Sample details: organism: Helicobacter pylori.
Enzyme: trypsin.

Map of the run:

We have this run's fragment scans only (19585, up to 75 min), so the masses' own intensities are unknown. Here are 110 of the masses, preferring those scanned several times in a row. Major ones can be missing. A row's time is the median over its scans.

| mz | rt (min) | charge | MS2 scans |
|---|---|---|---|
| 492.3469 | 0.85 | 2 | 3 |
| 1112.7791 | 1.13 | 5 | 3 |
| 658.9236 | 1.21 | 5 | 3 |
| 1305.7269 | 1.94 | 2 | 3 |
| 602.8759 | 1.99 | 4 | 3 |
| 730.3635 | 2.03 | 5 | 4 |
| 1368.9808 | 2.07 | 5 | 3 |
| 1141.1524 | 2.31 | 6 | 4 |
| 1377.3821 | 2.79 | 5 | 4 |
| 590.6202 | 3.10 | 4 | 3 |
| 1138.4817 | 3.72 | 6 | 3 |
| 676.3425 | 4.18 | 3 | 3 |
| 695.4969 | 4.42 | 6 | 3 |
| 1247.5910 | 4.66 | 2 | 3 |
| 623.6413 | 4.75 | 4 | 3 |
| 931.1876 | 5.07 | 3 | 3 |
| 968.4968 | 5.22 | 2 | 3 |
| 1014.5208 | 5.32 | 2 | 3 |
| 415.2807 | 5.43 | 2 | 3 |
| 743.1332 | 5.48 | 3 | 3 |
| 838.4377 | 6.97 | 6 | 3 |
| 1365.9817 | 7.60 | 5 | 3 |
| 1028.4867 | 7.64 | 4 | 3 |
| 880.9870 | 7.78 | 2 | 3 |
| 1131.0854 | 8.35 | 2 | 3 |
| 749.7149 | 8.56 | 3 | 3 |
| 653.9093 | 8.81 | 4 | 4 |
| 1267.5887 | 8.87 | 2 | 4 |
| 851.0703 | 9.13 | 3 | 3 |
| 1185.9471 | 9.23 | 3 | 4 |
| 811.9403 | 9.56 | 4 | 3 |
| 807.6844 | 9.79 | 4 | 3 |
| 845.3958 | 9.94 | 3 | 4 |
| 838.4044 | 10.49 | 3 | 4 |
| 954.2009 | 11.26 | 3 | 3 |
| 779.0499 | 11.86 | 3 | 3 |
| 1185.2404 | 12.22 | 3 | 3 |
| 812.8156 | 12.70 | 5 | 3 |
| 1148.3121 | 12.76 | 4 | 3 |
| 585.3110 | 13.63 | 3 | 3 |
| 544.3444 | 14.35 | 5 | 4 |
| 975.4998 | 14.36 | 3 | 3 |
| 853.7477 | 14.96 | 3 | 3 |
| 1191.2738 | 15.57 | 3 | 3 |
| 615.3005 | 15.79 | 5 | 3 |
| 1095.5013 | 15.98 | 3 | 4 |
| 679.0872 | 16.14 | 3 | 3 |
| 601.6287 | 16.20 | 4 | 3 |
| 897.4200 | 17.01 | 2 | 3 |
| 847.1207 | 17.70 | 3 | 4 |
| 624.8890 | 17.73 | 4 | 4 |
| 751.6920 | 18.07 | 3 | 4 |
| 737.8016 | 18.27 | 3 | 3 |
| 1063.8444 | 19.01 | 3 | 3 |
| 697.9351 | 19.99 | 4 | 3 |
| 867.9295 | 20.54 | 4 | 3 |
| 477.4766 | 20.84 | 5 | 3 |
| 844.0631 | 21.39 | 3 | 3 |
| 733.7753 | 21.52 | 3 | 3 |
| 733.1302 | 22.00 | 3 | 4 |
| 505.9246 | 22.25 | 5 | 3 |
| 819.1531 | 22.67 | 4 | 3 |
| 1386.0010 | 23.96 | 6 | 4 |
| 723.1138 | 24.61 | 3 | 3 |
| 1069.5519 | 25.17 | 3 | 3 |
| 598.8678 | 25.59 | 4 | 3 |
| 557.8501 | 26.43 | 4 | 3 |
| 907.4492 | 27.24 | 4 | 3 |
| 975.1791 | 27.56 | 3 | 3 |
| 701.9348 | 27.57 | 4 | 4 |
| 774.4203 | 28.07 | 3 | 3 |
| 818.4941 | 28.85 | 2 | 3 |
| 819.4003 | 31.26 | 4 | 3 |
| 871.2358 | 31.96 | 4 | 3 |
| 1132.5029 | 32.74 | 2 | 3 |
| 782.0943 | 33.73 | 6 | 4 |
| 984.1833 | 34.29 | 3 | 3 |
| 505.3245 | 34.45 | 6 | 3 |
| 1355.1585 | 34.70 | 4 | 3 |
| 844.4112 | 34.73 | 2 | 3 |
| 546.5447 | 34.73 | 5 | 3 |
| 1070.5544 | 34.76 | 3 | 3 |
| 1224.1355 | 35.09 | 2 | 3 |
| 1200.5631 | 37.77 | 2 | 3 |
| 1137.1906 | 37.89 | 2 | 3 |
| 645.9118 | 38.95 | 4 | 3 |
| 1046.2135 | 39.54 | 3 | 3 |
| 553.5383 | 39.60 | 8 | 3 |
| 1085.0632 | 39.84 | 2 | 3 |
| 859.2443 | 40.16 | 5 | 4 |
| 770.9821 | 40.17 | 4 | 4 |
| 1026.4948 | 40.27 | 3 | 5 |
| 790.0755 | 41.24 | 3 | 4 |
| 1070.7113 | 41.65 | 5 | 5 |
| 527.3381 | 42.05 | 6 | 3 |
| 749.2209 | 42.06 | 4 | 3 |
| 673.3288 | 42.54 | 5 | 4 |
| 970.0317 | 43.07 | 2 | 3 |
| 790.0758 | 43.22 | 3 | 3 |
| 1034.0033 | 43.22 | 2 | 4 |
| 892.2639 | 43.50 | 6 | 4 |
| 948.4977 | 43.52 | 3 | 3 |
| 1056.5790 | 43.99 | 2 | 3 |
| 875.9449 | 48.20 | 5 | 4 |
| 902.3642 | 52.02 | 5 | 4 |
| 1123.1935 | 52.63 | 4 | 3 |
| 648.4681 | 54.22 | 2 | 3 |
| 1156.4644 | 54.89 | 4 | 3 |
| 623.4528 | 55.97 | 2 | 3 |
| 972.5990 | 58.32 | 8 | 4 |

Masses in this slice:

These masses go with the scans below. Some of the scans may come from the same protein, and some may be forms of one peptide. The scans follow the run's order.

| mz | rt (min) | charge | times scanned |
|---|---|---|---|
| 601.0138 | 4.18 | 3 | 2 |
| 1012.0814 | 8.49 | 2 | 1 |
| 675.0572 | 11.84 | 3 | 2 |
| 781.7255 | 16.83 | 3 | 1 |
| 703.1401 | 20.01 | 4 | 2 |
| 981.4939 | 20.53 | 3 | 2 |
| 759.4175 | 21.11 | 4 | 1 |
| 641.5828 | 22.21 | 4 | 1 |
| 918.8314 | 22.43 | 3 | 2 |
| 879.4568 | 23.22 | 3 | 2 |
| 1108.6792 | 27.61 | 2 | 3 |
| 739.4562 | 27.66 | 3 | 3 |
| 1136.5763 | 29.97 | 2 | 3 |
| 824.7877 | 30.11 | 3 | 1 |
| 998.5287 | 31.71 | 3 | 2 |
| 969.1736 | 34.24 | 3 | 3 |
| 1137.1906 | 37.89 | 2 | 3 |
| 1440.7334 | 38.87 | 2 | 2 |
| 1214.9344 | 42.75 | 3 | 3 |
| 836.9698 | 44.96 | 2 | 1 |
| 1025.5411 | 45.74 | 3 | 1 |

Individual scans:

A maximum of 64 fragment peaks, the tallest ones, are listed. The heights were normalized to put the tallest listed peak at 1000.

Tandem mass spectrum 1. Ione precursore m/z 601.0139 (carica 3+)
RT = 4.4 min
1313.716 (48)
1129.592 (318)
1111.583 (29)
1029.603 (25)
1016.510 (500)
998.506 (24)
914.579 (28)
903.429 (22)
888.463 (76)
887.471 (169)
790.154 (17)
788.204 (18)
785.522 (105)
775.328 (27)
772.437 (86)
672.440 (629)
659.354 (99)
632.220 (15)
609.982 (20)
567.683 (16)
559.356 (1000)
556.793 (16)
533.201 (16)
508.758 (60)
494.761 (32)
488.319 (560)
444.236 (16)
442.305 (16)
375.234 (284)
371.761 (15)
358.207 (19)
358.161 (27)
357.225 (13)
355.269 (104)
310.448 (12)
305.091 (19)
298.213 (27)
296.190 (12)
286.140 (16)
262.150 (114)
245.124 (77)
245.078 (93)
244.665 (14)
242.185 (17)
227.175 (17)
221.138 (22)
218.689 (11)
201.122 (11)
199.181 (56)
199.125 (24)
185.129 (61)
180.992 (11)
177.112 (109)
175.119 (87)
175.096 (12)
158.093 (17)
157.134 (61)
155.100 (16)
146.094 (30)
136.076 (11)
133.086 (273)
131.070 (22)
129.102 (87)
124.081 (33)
Labelled peaks: 157.134 int LA-CO, 158.093 y1-NH3, 175.119 y1, 185.129 int LA, 199.181 int LI-CO, 201.122 int IS, 227.175 int LI, 242.185 b2, 244.665 y4(2+), 245.078 int DE, 245.124 y2-NH3, 262.150 y2, 286.140 int GID, 298.213 int LLA, 305.091 int SC(+57.02)G, 355.269 b3, 357.225 y3-H2O, 358.161 int IDE, 358.207 y3-NH3, 375.234 y3, 442.305 b4, 444.236 b8(2+), 488.319 y4, 508.758 b9(2+), 556.793 b10-NH3(2+), 559.356 y5, 659.354 b6, 672.440 y6, 772.437 b7, 785.522 y7, 887.471 b8, 998.506 b9-H2O, 1016.510 b9, 1029.603 y9, 1111.583 b10-H2O, 1129.592 b10, 1313.716 b12
Interpretation: KLISC(+57.02)GIDELLALISR
Estimated probability: 99%
Other possibilities: none found
Source protein: UPF0026 protein HP_0117 (HP_0117, P56080)

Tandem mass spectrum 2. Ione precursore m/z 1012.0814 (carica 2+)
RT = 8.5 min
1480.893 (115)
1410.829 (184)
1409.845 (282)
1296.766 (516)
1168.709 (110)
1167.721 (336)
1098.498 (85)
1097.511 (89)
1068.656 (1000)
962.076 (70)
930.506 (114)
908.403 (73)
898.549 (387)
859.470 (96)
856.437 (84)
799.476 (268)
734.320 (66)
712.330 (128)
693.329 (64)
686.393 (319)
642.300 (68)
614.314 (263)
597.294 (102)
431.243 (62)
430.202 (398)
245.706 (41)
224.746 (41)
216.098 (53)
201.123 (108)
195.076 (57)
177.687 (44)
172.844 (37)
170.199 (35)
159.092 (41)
Labelled peaks: 201.123 b2, 597.294 b6-NH3, 614.314 b6, 686.393 y7, 799.476 y8, 856.437 b8, 898.549 y9, 1068.656 y11, 1167.721 y12, 1296.766 y13, 1409.845 y14, 1480.893 y15
Interpretation: SLVENAIEVGIVIGGGNIIR
Estimated probability: 90%
Other possibilities: none found
Source protein: a variant or close relative of Uridylate kinase (pyrH, P56106)

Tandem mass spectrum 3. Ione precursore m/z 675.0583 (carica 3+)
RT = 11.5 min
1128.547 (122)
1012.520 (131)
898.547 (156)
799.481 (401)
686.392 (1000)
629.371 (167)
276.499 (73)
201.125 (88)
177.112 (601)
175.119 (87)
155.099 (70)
Same neutral mass as scan 2, at another charge, but 3 min later. Recurring here: that scan's b2, y7, y8 and y9.
Labelled peaks: 175.119 y1, 201.125 b2, 629.371 y6, 686.392 y7, 799.481 y8, 898.547 y9, 1012.520 b10
Interpretation: SLVENAIEVGIVIGGGNIIR
Estimated probability: 90%
Other possibilities: none found
Source protein: a variant or close relative of Uridylate kinase (pyrH, P56106)

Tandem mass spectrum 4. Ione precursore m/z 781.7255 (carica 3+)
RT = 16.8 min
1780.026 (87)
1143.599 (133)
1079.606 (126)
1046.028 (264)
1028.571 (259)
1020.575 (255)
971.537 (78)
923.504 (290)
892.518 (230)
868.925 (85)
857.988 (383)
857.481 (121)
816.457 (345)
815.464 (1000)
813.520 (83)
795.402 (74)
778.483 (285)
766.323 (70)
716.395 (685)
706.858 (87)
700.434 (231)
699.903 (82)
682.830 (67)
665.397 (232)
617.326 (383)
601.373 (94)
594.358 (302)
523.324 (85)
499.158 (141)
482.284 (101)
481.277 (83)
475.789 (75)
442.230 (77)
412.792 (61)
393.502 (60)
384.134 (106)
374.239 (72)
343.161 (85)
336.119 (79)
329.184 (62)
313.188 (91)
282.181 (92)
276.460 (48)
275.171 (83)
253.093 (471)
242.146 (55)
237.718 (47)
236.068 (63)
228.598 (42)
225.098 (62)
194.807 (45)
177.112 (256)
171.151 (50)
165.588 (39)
Labelled peaks: 225.098 a2, 253.093 b2, 384.134 b3, 475.789 y8(2+), 499.158 b4, 601.373 y5, 699.903 y12-H2O(2+), 700.434 y6, 813.520 y7, 857.481 y15(2+), 1046.028 y18(2+), 1079.606 y9
Interpretation: DHMDMPSLHSLEHLVAEIIR
Estimated probability: 90%
Other possibilities: none found
Source protein: S-ribosylhomocysteine lyase (luxS, O24931)

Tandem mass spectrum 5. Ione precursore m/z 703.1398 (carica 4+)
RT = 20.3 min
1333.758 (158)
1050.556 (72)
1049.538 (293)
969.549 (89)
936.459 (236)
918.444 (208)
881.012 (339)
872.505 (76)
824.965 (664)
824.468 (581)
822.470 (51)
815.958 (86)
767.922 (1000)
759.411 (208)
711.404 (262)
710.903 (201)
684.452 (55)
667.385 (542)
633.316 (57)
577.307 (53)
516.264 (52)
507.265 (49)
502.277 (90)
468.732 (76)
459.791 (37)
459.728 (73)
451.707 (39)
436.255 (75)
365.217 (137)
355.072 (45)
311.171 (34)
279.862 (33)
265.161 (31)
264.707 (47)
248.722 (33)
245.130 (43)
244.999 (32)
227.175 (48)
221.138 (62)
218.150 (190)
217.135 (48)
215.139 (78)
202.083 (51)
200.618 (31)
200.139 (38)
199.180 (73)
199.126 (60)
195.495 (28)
Labelled peaks: 199.180 int LL-CO, 200.139 y2-H2O, 202.083 int NS, 215.139 int TL, 217.135 int PF-CO, 218.150 y2, 227.175 int LL, 245.130 int PF, 365.217 y3, 436.255 y4, 459.728 b8-H2O(2+), 468.732 b8(2+), 516.264 b9-H2O(2+), 667.385 y12(2+), 710.903 y13(2+), 711.404 y13(2+) iso1, 759.411 y14-NH3(2+), 767.922 y14(2+), 815.958 y15-NH3(2+), 824.468 y15(2+), 824.965 y15(2+) iso1, 872.505 y16-NH3(2+), 881.012 y16(2+), 918.444 b8-H2O, 936.459 b8, 1049.538 b9, 1333.758 y12
Interpretation: NNKPFSFTLLLNSPAFERLALAFAK
Estimated probability: 90%
Other possibilities: none found
Source protein: ABC transporter substrate-binding protein (EC547_04330, A0AB37UZZ7)

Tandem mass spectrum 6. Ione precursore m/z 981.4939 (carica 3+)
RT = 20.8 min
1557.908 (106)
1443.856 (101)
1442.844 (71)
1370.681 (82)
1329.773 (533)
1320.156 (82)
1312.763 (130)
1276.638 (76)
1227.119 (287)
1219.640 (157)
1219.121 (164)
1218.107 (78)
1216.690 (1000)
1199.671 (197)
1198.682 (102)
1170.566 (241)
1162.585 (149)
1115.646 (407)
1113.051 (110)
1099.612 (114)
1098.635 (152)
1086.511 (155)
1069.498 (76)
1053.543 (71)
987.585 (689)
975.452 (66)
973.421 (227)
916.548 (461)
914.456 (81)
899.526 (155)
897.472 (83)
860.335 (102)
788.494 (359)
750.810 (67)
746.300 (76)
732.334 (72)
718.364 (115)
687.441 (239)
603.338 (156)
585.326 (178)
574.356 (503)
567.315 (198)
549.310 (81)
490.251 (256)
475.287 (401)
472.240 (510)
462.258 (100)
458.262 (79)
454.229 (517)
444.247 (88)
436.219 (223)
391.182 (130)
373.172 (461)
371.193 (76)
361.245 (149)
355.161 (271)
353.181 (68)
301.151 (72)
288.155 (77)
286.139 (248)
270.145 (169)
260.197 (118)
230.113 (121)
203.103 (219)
Labelled peaks: 203.103 b2, 230.113 int TQ, 260.197 y2, 270.145 int TSV-H2O, 286.139 b3-H2O, 288.155 int TSV, 301.151 int TQA, 361.245 y3, 373.172 b4-H2O, 391.182 b4, 458.262 y4-NH3, 462.258 a5, 472.240 b5-H2O, 475.287 y4, 490.251 b5, 549.310 y10-H2O(2+), 574.356 y5, 585.326 b6-H2O, 603.338 b6, 687.441 y6, 718.364 b7, 788.494 y7, 899.526 y8-NH3, 916.548 y8, 987.585 y9, 1053.543 y19-H2O(2+), 1113.051 y20(2+), 1115.646 y10, 1170.566 y21(2+), 1198.682 y11-H2O, 1199.671 y11-NH3, 1216.690 y11, 1218.107 y22-H2O(2+), 1227.119 y22(2+), 1276.638 y23(2+), 1312.763 y12-NH3, 1320.156 y24(2+), 1329.773 y12, 1370.681 y25(2+), 1442.844 y13, 1443.856 y13 iso1
Interpretation: TTTSVIDTTNDAQNLLTQAQTIVNTLK plus a calcium ion in place of two protons (+37.947 Da), site not determined
Estimated probability: 90%
Other possibilities: none found
Source protein: HopQ (hopQ, Q3KRW5)

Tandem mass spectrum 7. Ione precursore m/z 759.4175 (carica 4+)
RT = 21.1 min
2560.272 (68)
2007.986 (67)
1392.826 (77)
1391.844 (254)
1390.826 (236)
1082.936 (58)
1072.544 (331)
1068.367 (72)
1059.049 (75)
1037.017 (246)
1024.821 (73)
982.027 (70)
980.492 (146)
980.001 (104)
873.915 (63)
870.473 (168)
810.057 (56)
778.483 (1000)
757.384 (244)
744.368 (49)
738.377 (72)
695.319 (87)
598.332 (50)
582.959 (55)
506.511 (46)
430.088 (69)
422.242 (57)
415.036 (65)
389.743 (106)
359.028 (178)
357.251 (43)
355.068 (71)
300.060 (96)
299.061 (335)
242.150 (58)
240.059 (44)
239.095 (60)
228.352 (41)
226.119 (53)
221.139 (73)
Labelled peaks: 357.251 y3, 389.743 y7(2+), 422.242 int PPLN, 582.959 b15(3+), 778.483 y7, 873.915 b15(2+), 980.001 b17(2+), 1037.017 b18(2+), 1072.544 b19(2+)
Interpretation: SLGQHFLTDESFLDRIVNALPPLNPLK
Estimated probability: 60%
Other possibilities: none found
Source protein: Ribosomal RNA small subunit methyltransferase A (rsmA, O25972), if the peptide is right

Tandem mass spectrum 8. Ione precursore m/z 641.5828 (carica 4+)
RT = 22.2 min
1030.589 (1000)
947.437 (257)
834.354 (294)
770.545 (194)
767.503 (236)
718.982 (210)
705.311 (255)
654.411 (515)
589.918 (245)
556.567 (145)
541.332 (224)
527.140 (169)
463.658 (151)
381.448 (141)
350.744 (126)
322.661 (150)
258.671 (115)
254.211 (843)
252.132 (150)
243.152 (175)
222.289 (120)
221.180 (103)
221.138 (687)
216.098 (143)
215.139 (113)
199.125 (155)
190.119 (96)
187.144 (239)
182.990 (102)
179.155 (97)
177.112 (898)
Labelled peaks: 541.332 b5, 654.411 b6, 705.311 y5, 767.503 b7, 834.354 y6, 947.437 y7
Interpretation: KLGLEILETLEVDYLEFC(+57.02)NHK
Estimated probability: 90%
Other possibilities: none found
Source protein: Pantothenate synthetase (panC, A0AAE7AMV5)

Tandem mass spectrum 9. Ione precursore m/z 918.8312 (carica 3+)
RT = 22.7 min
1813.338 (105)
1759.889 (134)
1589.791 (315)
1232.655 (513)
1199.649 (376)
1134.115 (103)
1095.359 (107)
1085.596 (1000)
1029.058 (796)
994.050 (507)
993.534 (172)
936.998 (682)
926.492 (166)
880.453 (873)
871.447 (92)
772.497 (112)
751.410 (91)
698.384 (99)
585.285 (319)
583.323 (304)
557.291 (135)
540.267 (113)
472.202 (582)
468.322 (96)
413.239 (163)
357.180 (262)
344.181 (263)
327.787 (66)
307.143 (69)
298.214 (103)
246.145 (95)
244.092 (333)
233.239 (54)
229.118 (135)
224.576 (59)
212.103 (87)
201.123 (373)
Labelled peaks: 201.123 a2, 229.118 b2, 244.092 int QD, 298.214 int IIA, 357.180 b3, 413.239 int DIIA, 472.202 b4, 557.291 a5, 585.285 b5, 772.497 y6, 871.447 y15-H2O(2+), 880.453 y15(2+), 936.998 y16(2+), 993.534 y17(2+), 1029.058 y18(2+), 1085.596 y19(2+), 1199.649 y21(2+), 1232.655 y10, 1589.791 y13, 1759.889 y15
Interpretation: DLQDIIAILGLDELSEEDKKIVER
Estimated probability: 90%
Other possibilities: none found
Source protein: a variant or close relative of ATP synthase subunit beta (atpD, P55988)

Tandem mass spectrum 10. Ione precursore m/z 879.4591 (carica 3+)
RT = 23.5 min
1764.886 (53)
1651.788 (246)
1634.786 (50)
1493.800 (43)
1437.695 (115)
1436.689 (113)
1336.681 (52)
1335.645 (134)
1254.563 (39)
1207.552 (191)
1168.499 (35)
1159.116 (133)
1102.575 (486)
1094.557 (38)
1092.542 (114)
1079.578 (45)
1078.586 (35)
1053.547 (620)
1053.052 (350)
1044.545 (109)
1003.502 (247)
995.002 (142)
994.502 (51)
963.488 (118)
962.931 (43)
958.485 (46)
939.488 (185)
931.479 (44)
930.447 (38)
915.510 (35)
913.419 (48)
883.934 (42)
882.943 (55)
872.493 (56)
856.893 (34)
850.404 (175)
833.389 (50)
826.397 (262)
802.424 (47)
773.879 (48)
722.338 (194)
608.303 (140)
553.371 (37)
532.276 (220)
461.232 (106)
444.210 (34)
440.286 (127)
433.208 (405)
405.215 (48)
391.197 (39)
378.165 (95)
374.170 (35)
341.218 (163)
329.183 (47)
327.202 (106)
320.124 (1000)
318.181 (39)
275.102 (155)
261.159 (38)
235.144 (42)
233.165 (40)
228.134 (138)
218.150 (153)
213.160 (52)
Labelled peaks: 213.160 int IV, 218.150 y2, 228.134 int VQ, 233.165 int FI-CO, 261.159 int FI, 318.181 int GFI, 320.124 b3, 327.202 int VVQ, 329.183 y3-H2O, 341.218 int VQL, 405.215 a4, 433.208 b4, 440.286 int IVVQ, 444.210 y4-NH3, 461.232 y4, 532.276 b5, 608.303 y5, 722.338 y6, 773.879 y13-H2O(2+), 826.397 y14(2+), 833.389 y7-NH3, 850.404 y7, 872.493 b8, 882.943 y15(2+), 939.488 y16(2+), 963.488 y8, 994.502 y17-H2O(2+), 995.002 y17-NH3(2+), 1003.502 y17(2+), 1044.545 y18-NH3(2+), 1053.052 y18(2+), 1053.547 y18(2+) iso1, 1079.578 b19-H2O(2+), 1092.542 y9, 1102.575 y19(2+), 1159.116 y20(2+), 1207.552 y10, 1335.645 y11, 1436.689 y12, 1437.695 y12 iso1, 1634.786 y14-NH3, 1651.788 y14, 1764.886 y15
Interpretation: DGFIVVQLISQTKDELQNFNEAK
Estimated probability: 99%
Other possibilities: none found
Source protein: Peptidylprolyl isomerase (F7218_04270, A0A7K1P075)

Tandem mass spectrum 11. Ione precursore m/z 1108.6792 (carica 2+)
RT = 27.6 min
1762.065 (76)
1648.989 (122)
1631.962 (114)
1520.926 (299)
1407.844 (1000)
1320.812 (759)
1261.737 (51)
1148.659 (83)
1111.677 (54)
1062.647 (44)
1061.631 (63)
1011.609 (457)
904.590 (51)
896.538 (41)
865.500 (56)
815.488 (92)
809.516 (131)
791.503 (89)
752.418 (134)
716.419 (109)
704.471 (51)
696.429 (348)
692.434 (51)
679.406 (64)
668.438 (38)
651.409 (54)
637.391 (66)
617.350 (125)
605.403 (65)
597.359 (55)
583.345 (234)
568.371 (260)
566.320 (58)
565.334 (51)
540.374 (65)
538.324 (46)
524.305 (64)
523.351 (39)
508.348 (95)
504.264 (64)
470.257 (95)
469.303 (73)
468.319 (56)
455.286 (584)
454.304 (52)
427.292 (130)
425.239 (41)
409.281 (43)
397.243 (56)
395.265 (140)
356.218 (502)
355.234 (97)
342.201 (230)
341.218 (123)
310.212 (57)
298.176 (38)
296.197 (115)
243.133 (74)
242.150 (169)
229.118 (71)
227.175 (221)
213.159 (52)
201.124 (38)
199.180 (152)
Labelled peaks: 199.180 a2, 201.124 int IS, 213.159 int VL, 227.175 b2, 229.118 int EV, 242.150 int LQ, 243.133 int IE, 296.197 int VPV, 298.176 int ISP, 310.212 int PIV, 341.218 int VLQ, 342.201 int IEV, 355.234 int LQI, 356.218 b3, 395.265 int VPVV, 397.243 int SPIV, 409.281 int IVPV, 427.292 a4, 454.304 int VLQI, 455.286 b4, 470.257 int EVLQ, 504.264 y4, 508.348 int PVVVI, 540.374 a5, 568.371 b5, 605.403 int PIVPVV, 617.350 y5, 637.391 int PVVVIE, 668.438 a6, 679.406 b6-NH3, 696.429 b6, 716.419 y6, 791.503 b7-H2O, 809.516 b7, 815.488 y7, 896.538 b8, 1011.609 y9, 1320.812 y12, 1407.844 y13, 1520.926 y14, 1631.962 y15-NH3, 1648.989 y15, 1762.065 y16
Interpretation: IIEVLQISPIVPVVVIEDIK
Estimated probability: 99%
Other possibilities: none found
Source protein: 2-dehydro-3-deoxy-phosphogluconate aldolase (B0X64_02050, A0A2A6YNB6) (or a close relative)

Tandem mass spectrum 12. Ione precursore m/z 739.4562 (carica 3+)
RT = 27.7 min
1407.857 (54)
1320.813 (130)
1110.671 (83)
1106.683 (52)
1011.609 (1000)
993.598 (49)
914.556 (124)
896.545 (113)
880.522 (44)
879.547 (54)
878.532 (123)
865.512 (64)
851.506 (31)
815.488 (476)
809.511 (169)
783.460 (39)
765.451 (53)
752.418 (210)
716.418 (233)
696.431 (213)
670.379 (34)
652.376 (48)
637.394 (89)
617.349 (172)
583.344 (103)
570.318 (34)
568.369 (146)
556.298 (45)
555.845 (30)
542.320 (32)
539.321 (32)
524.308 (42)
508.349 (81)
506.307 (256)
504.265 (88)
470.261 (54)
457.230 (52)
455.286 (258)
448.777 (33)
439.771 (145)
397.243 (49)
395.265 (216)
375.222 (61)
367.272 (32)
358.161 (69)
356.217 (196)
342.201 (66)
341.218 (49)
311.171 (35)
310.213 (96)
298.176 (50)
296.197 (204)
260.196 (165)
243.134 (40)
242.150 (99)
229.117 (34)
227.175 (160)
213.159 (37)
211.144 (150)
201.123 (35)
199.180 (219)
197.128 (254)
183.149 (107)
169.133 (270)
The same neutral mass as scan 11, in a different charge state and at about the same time. The peaks in common include that scan's b8, y4, y5, y6, y7, y9, y12 and y13.
Labelled peaks: 169.133 int VP-CO, 183.149 int PI-CO, 197.128 int VP, 199.180 a2, 201.123 int IS, 211.144 int PI, 213.159 int VL, 227.175 b2, 229.117 int EV, 242.150 int LQ, 243.134 int IE, 260.196 y2, 296.197 int VPV, 298.176 int ISP, 310.213 int PIV, 341.218 int VLQ, 342.201 int IEV, 356.217 b3, 358.161 int IED, 375.222 y3, 395.265 int VPVV, 397.243 int SPIV, 448.777 y8-H2O(2+), 455.286 b4, 457.230 int VIED, 470.261 int EVLQ, 504.265 y4, 506.307 y9(2+), 508.349 int PVVVI, 555.845 y10(2+), 568.369 b5, 617.349 y5, 637.394 int PVVVIE, 696.431 b6, 716.418 y6, 809.511 b7, 815.488 y7, 878.532 b8-H2O, 896.545 b8, 914.556 y8, 993.598 b9, 1011.609 y9, 1106.683 b10, 1110.671 y10, 1320.813 y12, 1407.857 y13
Interpretation: IIEVLQISPIVPVVVIEDIK
Estimated probability: 99%
Other possibilities: none found
Source protein: 2-dehydro-3-deoxy-phosphogluconate aldolase (B0X64_02050, A0A2A6YNB6) (or a close relative)

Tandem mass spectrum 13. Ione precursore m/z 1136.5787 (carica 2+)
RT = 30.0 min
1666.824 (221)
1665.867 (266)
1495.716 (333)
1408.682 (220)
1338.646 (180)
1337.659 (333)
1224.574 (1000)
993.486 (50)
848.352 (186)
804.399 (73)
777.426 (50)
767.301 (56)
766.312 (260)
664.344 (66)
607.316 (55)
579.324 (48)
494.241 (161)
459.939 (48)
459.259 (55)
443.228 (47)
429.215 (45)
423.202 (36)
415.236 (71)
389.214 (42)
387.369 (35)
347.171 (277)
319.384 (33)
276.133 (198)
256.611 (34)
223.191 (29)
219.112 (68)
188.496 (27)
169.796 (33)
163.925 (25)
Labelled peaks: 219.112 b2, 276.133 int FQ, 347.171 b3, 423.202 int FQF, 459.259 int LPTF, 494.241 b4, 579.324 a5, 607.316 b5, 664.344 b6, 766.312 y6, 777.426 b7, 1224.574 y10, 1337.659 y11, 1408.682 y12, 1495.716 y13, 1665.867 y15
Interpretation: AFQFLGLSALPTFIC(+57.02)NDVMK
Estimated probability: 99%
Other possibilities: none found
Source protein: a variant or close relative of Flavodoxin family protein (EGW01_04345, A0A2A6VXM2)

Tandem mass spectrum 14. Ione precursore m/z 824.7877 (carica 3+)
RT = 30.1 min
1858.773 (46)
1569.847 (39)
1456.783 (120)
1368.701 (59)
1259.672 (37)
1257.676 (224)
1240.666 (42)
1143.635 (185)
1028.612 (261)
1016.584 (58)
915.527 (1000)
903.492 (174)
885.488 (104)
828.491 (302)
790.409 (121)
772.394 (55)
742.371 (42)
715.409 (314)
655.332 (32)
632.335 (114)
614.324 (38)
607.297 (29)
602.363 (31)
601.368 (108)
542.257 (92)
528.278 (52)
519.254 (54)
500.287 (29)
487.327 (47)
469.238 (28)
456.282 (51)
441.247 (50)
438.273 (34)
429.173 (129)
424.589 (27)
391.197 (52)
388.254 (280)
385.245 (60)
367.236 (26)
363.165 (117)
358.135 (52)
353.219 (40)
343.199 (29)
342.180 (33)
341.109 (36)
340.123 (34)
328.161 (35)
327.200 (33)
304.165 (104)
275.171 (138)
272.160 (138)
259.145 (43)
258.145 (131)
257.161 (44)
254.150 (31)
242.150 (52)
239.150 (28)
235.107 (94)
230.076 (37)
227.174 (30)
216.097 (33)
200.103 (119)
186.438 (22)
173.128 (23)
Labelled peaks: 200.103 int AQ, 216.097 int SQ, 227.174 int IL, 230.076 int ND, 235.107 int FS, 242.150 int QI, 254.150 int ISA-H2O, 257.161 y2-H2O, 258.145 y2-NH3, 272.160 int ISA, 275.171 y2, 304.165 b3, 327.200 int NVL, 328.161 int NNV, 358.135 int QND, 363.165 int FSQ, 385.245 int ISAI, 388.254 y3, 391.197 b4, 429.173 int AQND, 441.247 int LNNV, 487.327 y4, 519.254 b5, 601.368 y5, 614.324 b6-H2O, 632.335 b6, 715.409 y6, 772.394 b8-H2O, 790.409 b8, 828.491 y7, 885.488 b9-H2O, 903.492 b9, 915.527 y8, 1016.584 b10, 1028.612 y9, 1143.635 y10, 1257.676 y11, 1368.701 y12-NH3, 1456.783 y13, 1569.847 y14
Interpretation: GVFSQISAILAQNDISLNNVLQK
Estimated probability: 99%
Other possibilities: none found
Source protein: Homoserine dehydrogenase (hom, Q9ZL20)

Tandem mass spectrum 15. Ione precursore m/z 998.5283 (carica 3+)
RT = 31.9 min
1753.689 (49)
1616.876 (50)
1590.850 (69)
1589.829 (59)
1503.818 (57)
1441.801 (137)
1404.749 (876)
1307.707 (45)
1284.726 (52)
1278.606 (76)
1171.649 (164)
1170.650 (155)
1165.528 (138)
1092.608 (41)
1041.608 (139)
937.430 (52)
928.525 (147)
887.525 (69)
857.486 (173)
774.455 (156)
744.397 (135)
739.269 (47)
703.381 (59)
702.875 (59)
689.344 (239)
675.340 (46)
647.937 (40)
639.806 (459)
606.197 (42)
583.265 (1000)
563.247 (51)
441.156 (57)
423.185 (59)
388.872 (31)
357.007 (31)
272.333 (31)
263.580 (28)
Labelled peaks: no assignments
Interpretation: no confident match

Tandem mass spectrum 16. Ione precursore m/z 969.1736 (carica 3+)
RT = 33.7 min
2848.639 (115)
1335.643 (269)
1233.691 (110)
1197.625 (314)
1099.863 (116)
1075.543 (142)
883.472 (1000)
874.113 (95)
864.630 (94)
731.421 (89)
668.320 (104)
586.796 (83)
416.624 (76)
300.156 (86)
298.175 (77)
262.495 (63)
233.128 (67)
Labelled peaks: 300.156 b3, 586.796 b10(2+), 668.320 b11(2+), 883.472 y7, 1075.543 b9, 1197.625 y10, 1335.643 b11
Interpretation: DALFLKEEEPYFLISNLPYYIATR
Estimated probability: 90%
Other possibilities: none found
Source protein: Ribosomal RNA small subunit methyltransferase A (rsmA, O25972)

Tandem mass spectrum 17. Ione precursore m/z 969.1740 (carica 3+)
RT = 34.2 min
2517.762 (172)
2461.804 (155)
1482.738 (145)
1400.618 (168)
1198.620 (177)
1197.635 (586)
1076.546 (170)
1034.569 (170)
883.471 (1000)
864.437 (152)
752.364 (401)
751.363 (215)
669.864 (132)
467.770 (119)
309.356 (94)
Labelled peaks: 883.471 y7, 1197.635 y10, 1482.738 b12
Interpretation: DALFLKEEEPYFLISNLPYYIATR
Estimated probability: 60%
Other possibilities: none found
Source protein: Ribosomal RNA small subunit methyltransferase A (rsmA, O25972), if the peptide is right

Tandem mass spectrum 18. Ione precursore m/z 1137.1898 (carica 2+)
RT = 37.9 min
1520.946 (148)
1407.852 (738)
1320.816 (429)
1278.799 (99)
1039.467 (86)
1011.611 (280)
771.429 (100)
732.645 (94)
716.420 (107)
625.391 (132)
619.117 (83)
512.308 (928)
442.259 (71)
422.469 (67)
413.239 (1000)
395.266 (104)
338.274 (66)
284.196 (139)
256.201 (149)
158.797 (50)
Labelled peaks: 256.201 a2, 284.196 b2, 395.266 int VPVV, 413.239 b3, 512.308 b4, 625.391 b5, 716.420 y6, 1011.611 y9, 1320.816 y12, 1407.852 y13, 1520.946 y14
Interpretation: (+57.02)-IIEVLQISPIVPVVVIEDIK
Estimated probability: 40%
Other possibilities: none found
Source protein: 2-dehydro-3-deoxy-phosphogluconate aldolase (B0X64_02050, A0A2A6YNB6) (or a close relative), if the peptide is right

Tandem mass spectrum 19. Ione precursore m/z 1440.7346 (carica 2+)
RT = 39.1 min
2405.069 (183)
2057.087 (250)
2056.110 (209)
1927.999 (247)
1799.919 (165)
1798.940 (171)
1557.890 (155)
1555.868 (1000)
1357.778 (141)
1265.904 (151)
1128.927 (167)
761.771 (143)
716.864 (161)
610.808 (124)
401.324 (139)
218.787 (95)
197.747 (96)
Labelled peaks: 1357.778 y13, 1555.868 y15, 1798.940 y18
Interpretation: VGETLYYGAGAGGEPTASAVISDIIEIAR
Estimated probability: 60%
Other possibilities: none found
Source protein: Homoserine dehydrogenase (hom, Q9ZL20), if the peptide is right

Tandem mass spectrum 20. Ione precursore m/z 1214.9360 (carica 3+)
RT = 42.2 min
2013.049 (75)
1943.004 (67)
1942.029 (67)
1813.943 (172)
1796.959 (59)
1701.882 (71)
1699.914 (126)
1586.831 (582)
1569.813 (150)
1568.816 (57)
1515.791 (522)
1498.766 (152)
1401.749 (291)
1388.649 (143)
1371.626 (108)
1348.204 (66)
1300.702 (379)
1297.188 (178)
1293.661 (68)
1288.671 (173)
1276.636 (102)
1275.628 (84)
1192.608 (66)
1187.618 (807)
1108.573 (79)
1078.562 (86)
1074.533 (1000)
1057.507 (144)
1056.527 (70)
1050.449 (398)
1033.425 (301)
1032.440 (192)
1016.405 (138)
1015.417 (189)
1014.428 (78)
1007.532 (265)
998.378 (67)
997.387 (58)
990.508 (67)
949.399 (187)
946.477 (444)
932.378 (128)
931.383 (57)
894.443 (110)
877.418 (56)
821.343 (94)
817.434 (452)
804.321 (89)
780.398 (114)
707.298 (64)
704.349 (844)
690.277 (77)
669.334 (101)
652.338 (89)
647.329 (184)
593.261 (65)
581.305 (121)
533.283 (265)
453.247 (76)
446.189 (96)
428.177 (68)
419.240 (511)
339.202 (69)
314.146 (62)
Labelled peaks: 314.146 int NQA, 339.202 int PQI, 419.240 y3, 428.177 b5-H2O, 446.189 b5, 453.247 int PQIN, 533.283 y4, 581.305 int PQINQ, 593.261 b6, 647.329 y5, 652.338 int PQINQA, 690.277 b7-NH3, 704.349 y6, 707.298 b7, 804.321 b8-NH3, 817.434 y7, 821.343 b8, 931.383 b9-H2O, 932.378 b9-NH3, 946.477 y8, 949.399 b9, 1032.440 b10-H2O, 1033.425 b10-NH3, 1050.449 b10, 1056.527 y9-H2O, 1057.507 y9-NH3, 1074.533 y9, 1187.618 y10, 1288.671 y23-NH3(2+), 1297.188 y23(2+), 1300.702 y11, 1371.626 b13-NH3, 1388.649 b13, 1401.749 y12, 1498.766 y13-NH3, 1515.791 y13, 1568.816 y14-H2O, 1569.813 y14-NH3, 1586.831 y14, 1699.914 y15, 1813.943 y16, 1942.029 y17, 2013.049 y18
Interpretation: TSAADFNNQTPQINQAQNLANTLIQELGNNPFR
Estimated probability: 99%
Other possibilities: none found
Source protein: a variant or close relative of HopQ (hopQ, Q3KRW5)

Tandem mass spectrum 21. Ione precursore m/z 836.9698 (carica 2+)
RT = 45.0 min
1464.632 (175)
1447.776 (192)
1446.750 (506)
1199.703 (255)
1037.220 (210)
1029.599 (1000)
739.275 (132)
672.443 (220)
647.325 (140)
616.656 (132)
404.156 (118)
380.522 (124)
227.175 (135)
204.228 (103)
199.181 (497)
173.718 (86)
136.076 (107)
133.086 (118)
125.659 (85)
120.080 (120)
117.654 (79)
Against scan 1, this peptide measures about 128.09 Da lighter. Recurring here: that scan's y6 and y9. Moved by the same mass: that scan's b3 to 227.175 (b2 here).
Labelled peaks: 199.181 a2, 227.175 b2, 672.443 y6, 1029.599 y9, 1199.703 y11, 1446.750 y13
Interpretation: LISC(+57.02)GIDELLALISR
Estimated probability: 90%
Other possibilities: none found
Source protein: UPF0026 protein HP_0117 (HP_0117, P56080)

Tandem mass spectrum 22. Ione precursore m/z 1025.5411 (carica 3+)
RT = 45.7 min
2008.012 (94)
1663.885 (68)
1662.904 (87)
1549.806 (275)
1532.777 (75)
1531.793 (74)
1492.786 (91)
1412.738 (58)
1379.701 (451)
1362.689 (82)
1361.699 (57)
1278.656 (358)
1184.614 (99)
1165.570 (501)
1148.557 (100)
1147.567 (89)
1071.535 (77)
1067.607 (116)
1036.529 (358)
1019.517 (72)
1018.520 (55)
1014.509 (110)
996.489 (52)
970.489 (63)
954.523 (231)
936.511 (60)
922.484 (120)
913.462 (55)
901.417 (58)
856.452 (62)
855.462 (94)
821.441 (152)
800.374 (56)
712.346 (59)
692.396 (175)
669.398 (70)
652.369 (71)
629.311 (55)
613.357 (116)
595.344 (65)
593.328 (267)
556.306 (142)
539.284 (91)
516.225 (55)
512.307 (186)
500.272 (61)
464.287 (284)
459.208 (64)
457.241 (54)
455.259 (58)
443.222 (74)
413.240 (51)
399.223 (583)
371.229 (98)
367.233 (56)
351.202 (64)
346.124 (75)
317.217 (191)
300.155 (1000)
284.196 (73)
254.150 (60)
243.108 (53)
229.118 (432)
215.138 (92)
Labelled peaks: 215.138 int LT, 229.118 b2, 243.108 int GGQ, 284.196 int IAV, 300.155 b3, 317.217 y3, 346.124 int SEE, 371.229 a4, 399.223 b4, 413.240 int ELGL, 459.208 int ISEE, 464.287 y4, 512.307 b5, 593.328 y5, 595.344 b6-H2O, 613.357 b6, 652.369 b7-H2O, 692.396 y6, 821.441 y7, 855.462 b9, 922.484 y8, 936.511 b10-H2O, 954.523 b10, 1018.520 y9-H2O, 1036.529 y9, 1067.607 b11, 1147.567 y10-H2O, 1165.570 y10, 1278.656 y11, 1361.699 y12-H2O, 1379.701 y12, 1492.786 y13, 1531.793 y14-H2O, 1532.777 y14-NH3, 1549.806 y14, 1662.904 y15, 2008.012 y18
Interpretation: DIAVLTGGQVISEELGLTLENTEVEFLGK
Estimated probability: 75%
Other possibilities: none found

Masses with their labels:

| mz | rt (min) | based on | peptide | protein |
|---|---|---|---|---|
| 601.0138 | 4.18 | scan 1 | KLISC(+57.02)GIDELLALISR | HP_0117 |
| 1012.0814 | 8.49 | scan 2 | SLVENAIEVGIVIGGGNIIR | a variant or close relative of pyrH |
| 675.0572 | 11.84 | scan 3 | SLVENAIEVGIVIGGGNIIR | a variant or close relative of pyrH |
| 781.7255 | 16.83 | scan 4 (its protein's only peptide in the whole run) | DHMDMPSLHSLEHLVAEIIR | luxS (rests on one peptide) |
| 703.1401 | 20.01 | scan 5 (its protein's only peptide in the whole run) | NNKPFSFTLLLNSPAFERLALAFAK | ABC transporter substrate-binding protein (A0AB37UZZ7) (rests on one peptide) |
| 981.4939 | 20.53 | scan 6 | TTTSVIDTTNDAQNLLTQAQTIVNTLK with a calcium ion in place of two protons (+37.947 Da); the site is not settled | hopQ |
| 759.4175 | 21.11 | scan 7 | SLGQHFLTDESFLDRIVNALPPLNPLK (uncertain) | rsmA, if the peptide is right |
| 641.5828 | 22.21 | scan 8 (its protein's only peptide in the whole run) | KLGLEILETLEVDYLEFC(+57.02)NHK | panC (rests on one peptide) |
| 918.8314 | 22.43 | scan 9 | DLQDIIAILGLDELSEEDKKIVER | a variant or close relative of atpD |
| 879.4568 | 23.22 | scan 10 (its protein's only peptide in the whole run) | DGFIVVQLISQTKDELQNFNEAK | Peptidylprolyl isomerase (A0A7K1P075) (rests on one peptide) |
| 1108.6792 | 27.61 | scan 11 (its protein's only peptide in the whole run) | IIEVLQISPIVPVVVIEDIK | 2-dehydro-3-deoxy-phosphogluconate aldolase (A0A2A6YNB6) (or a close relative) (rests on one peptide) |
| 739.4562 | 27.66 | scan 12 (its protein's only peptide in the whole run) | IIEVLQISPIVPVVVIEDIK | 2-dehydro-3-deoxy-phosphogluconate aldolase (A0A2A6YNB6) (or a close relative) (rests on one peptide) |
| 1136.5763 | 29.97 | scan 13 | AFQFLGLSALPTFIC(+57.02)NDVMK | a variant or close relative of Flavodoxin family protein (A0A2A6VXM2) |
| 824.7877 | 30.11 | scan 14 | GVFSQISAILAQNDISLNNVLQK | hom |
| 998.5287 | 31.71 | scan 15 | unknown | - |
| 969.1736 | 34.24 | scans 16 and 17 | DALFLKEEEPYFLISNLPYYIATR | rsmA |
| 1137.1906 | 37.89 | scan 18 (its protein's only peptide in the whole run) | (+57.02)-IIEVLQISPIVPVVVIEDIK (only a guess) | 2-dehydro-3-deoxy-phosphogluconate aldolase (A0A2A6YNB6) (or a close relative), if the peptide is right (rests on one peptide) |
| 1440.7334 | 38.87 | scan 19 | VGETLYYGAGAGGEPTASAVISDIIEIAR (uncertain) | hom, if the peptide is right |
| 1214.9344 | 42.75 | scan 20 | TSAADFNNQTPQINQAQNLANTLIQELGNNPFR | a variant or close relative of hopQ |
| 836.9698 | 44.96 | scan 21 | LISC(+57.02)GIDELLALISR | HP_0117 |
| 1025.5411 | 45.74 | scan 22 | DIAVLTGGQVISEELGLTLENTEVEFLGK (uncertain) | - |

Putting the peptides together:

- Scans 1 and 21: 2 peptides of UPF0026 protein HP_0117 (HP_0117, P56080). These scans cover residues 250-265 of its 308 residues.
- Scans 6 and 20: 2 peptides of HopQ (hopQ, Q3KRW5) or of its close relatives.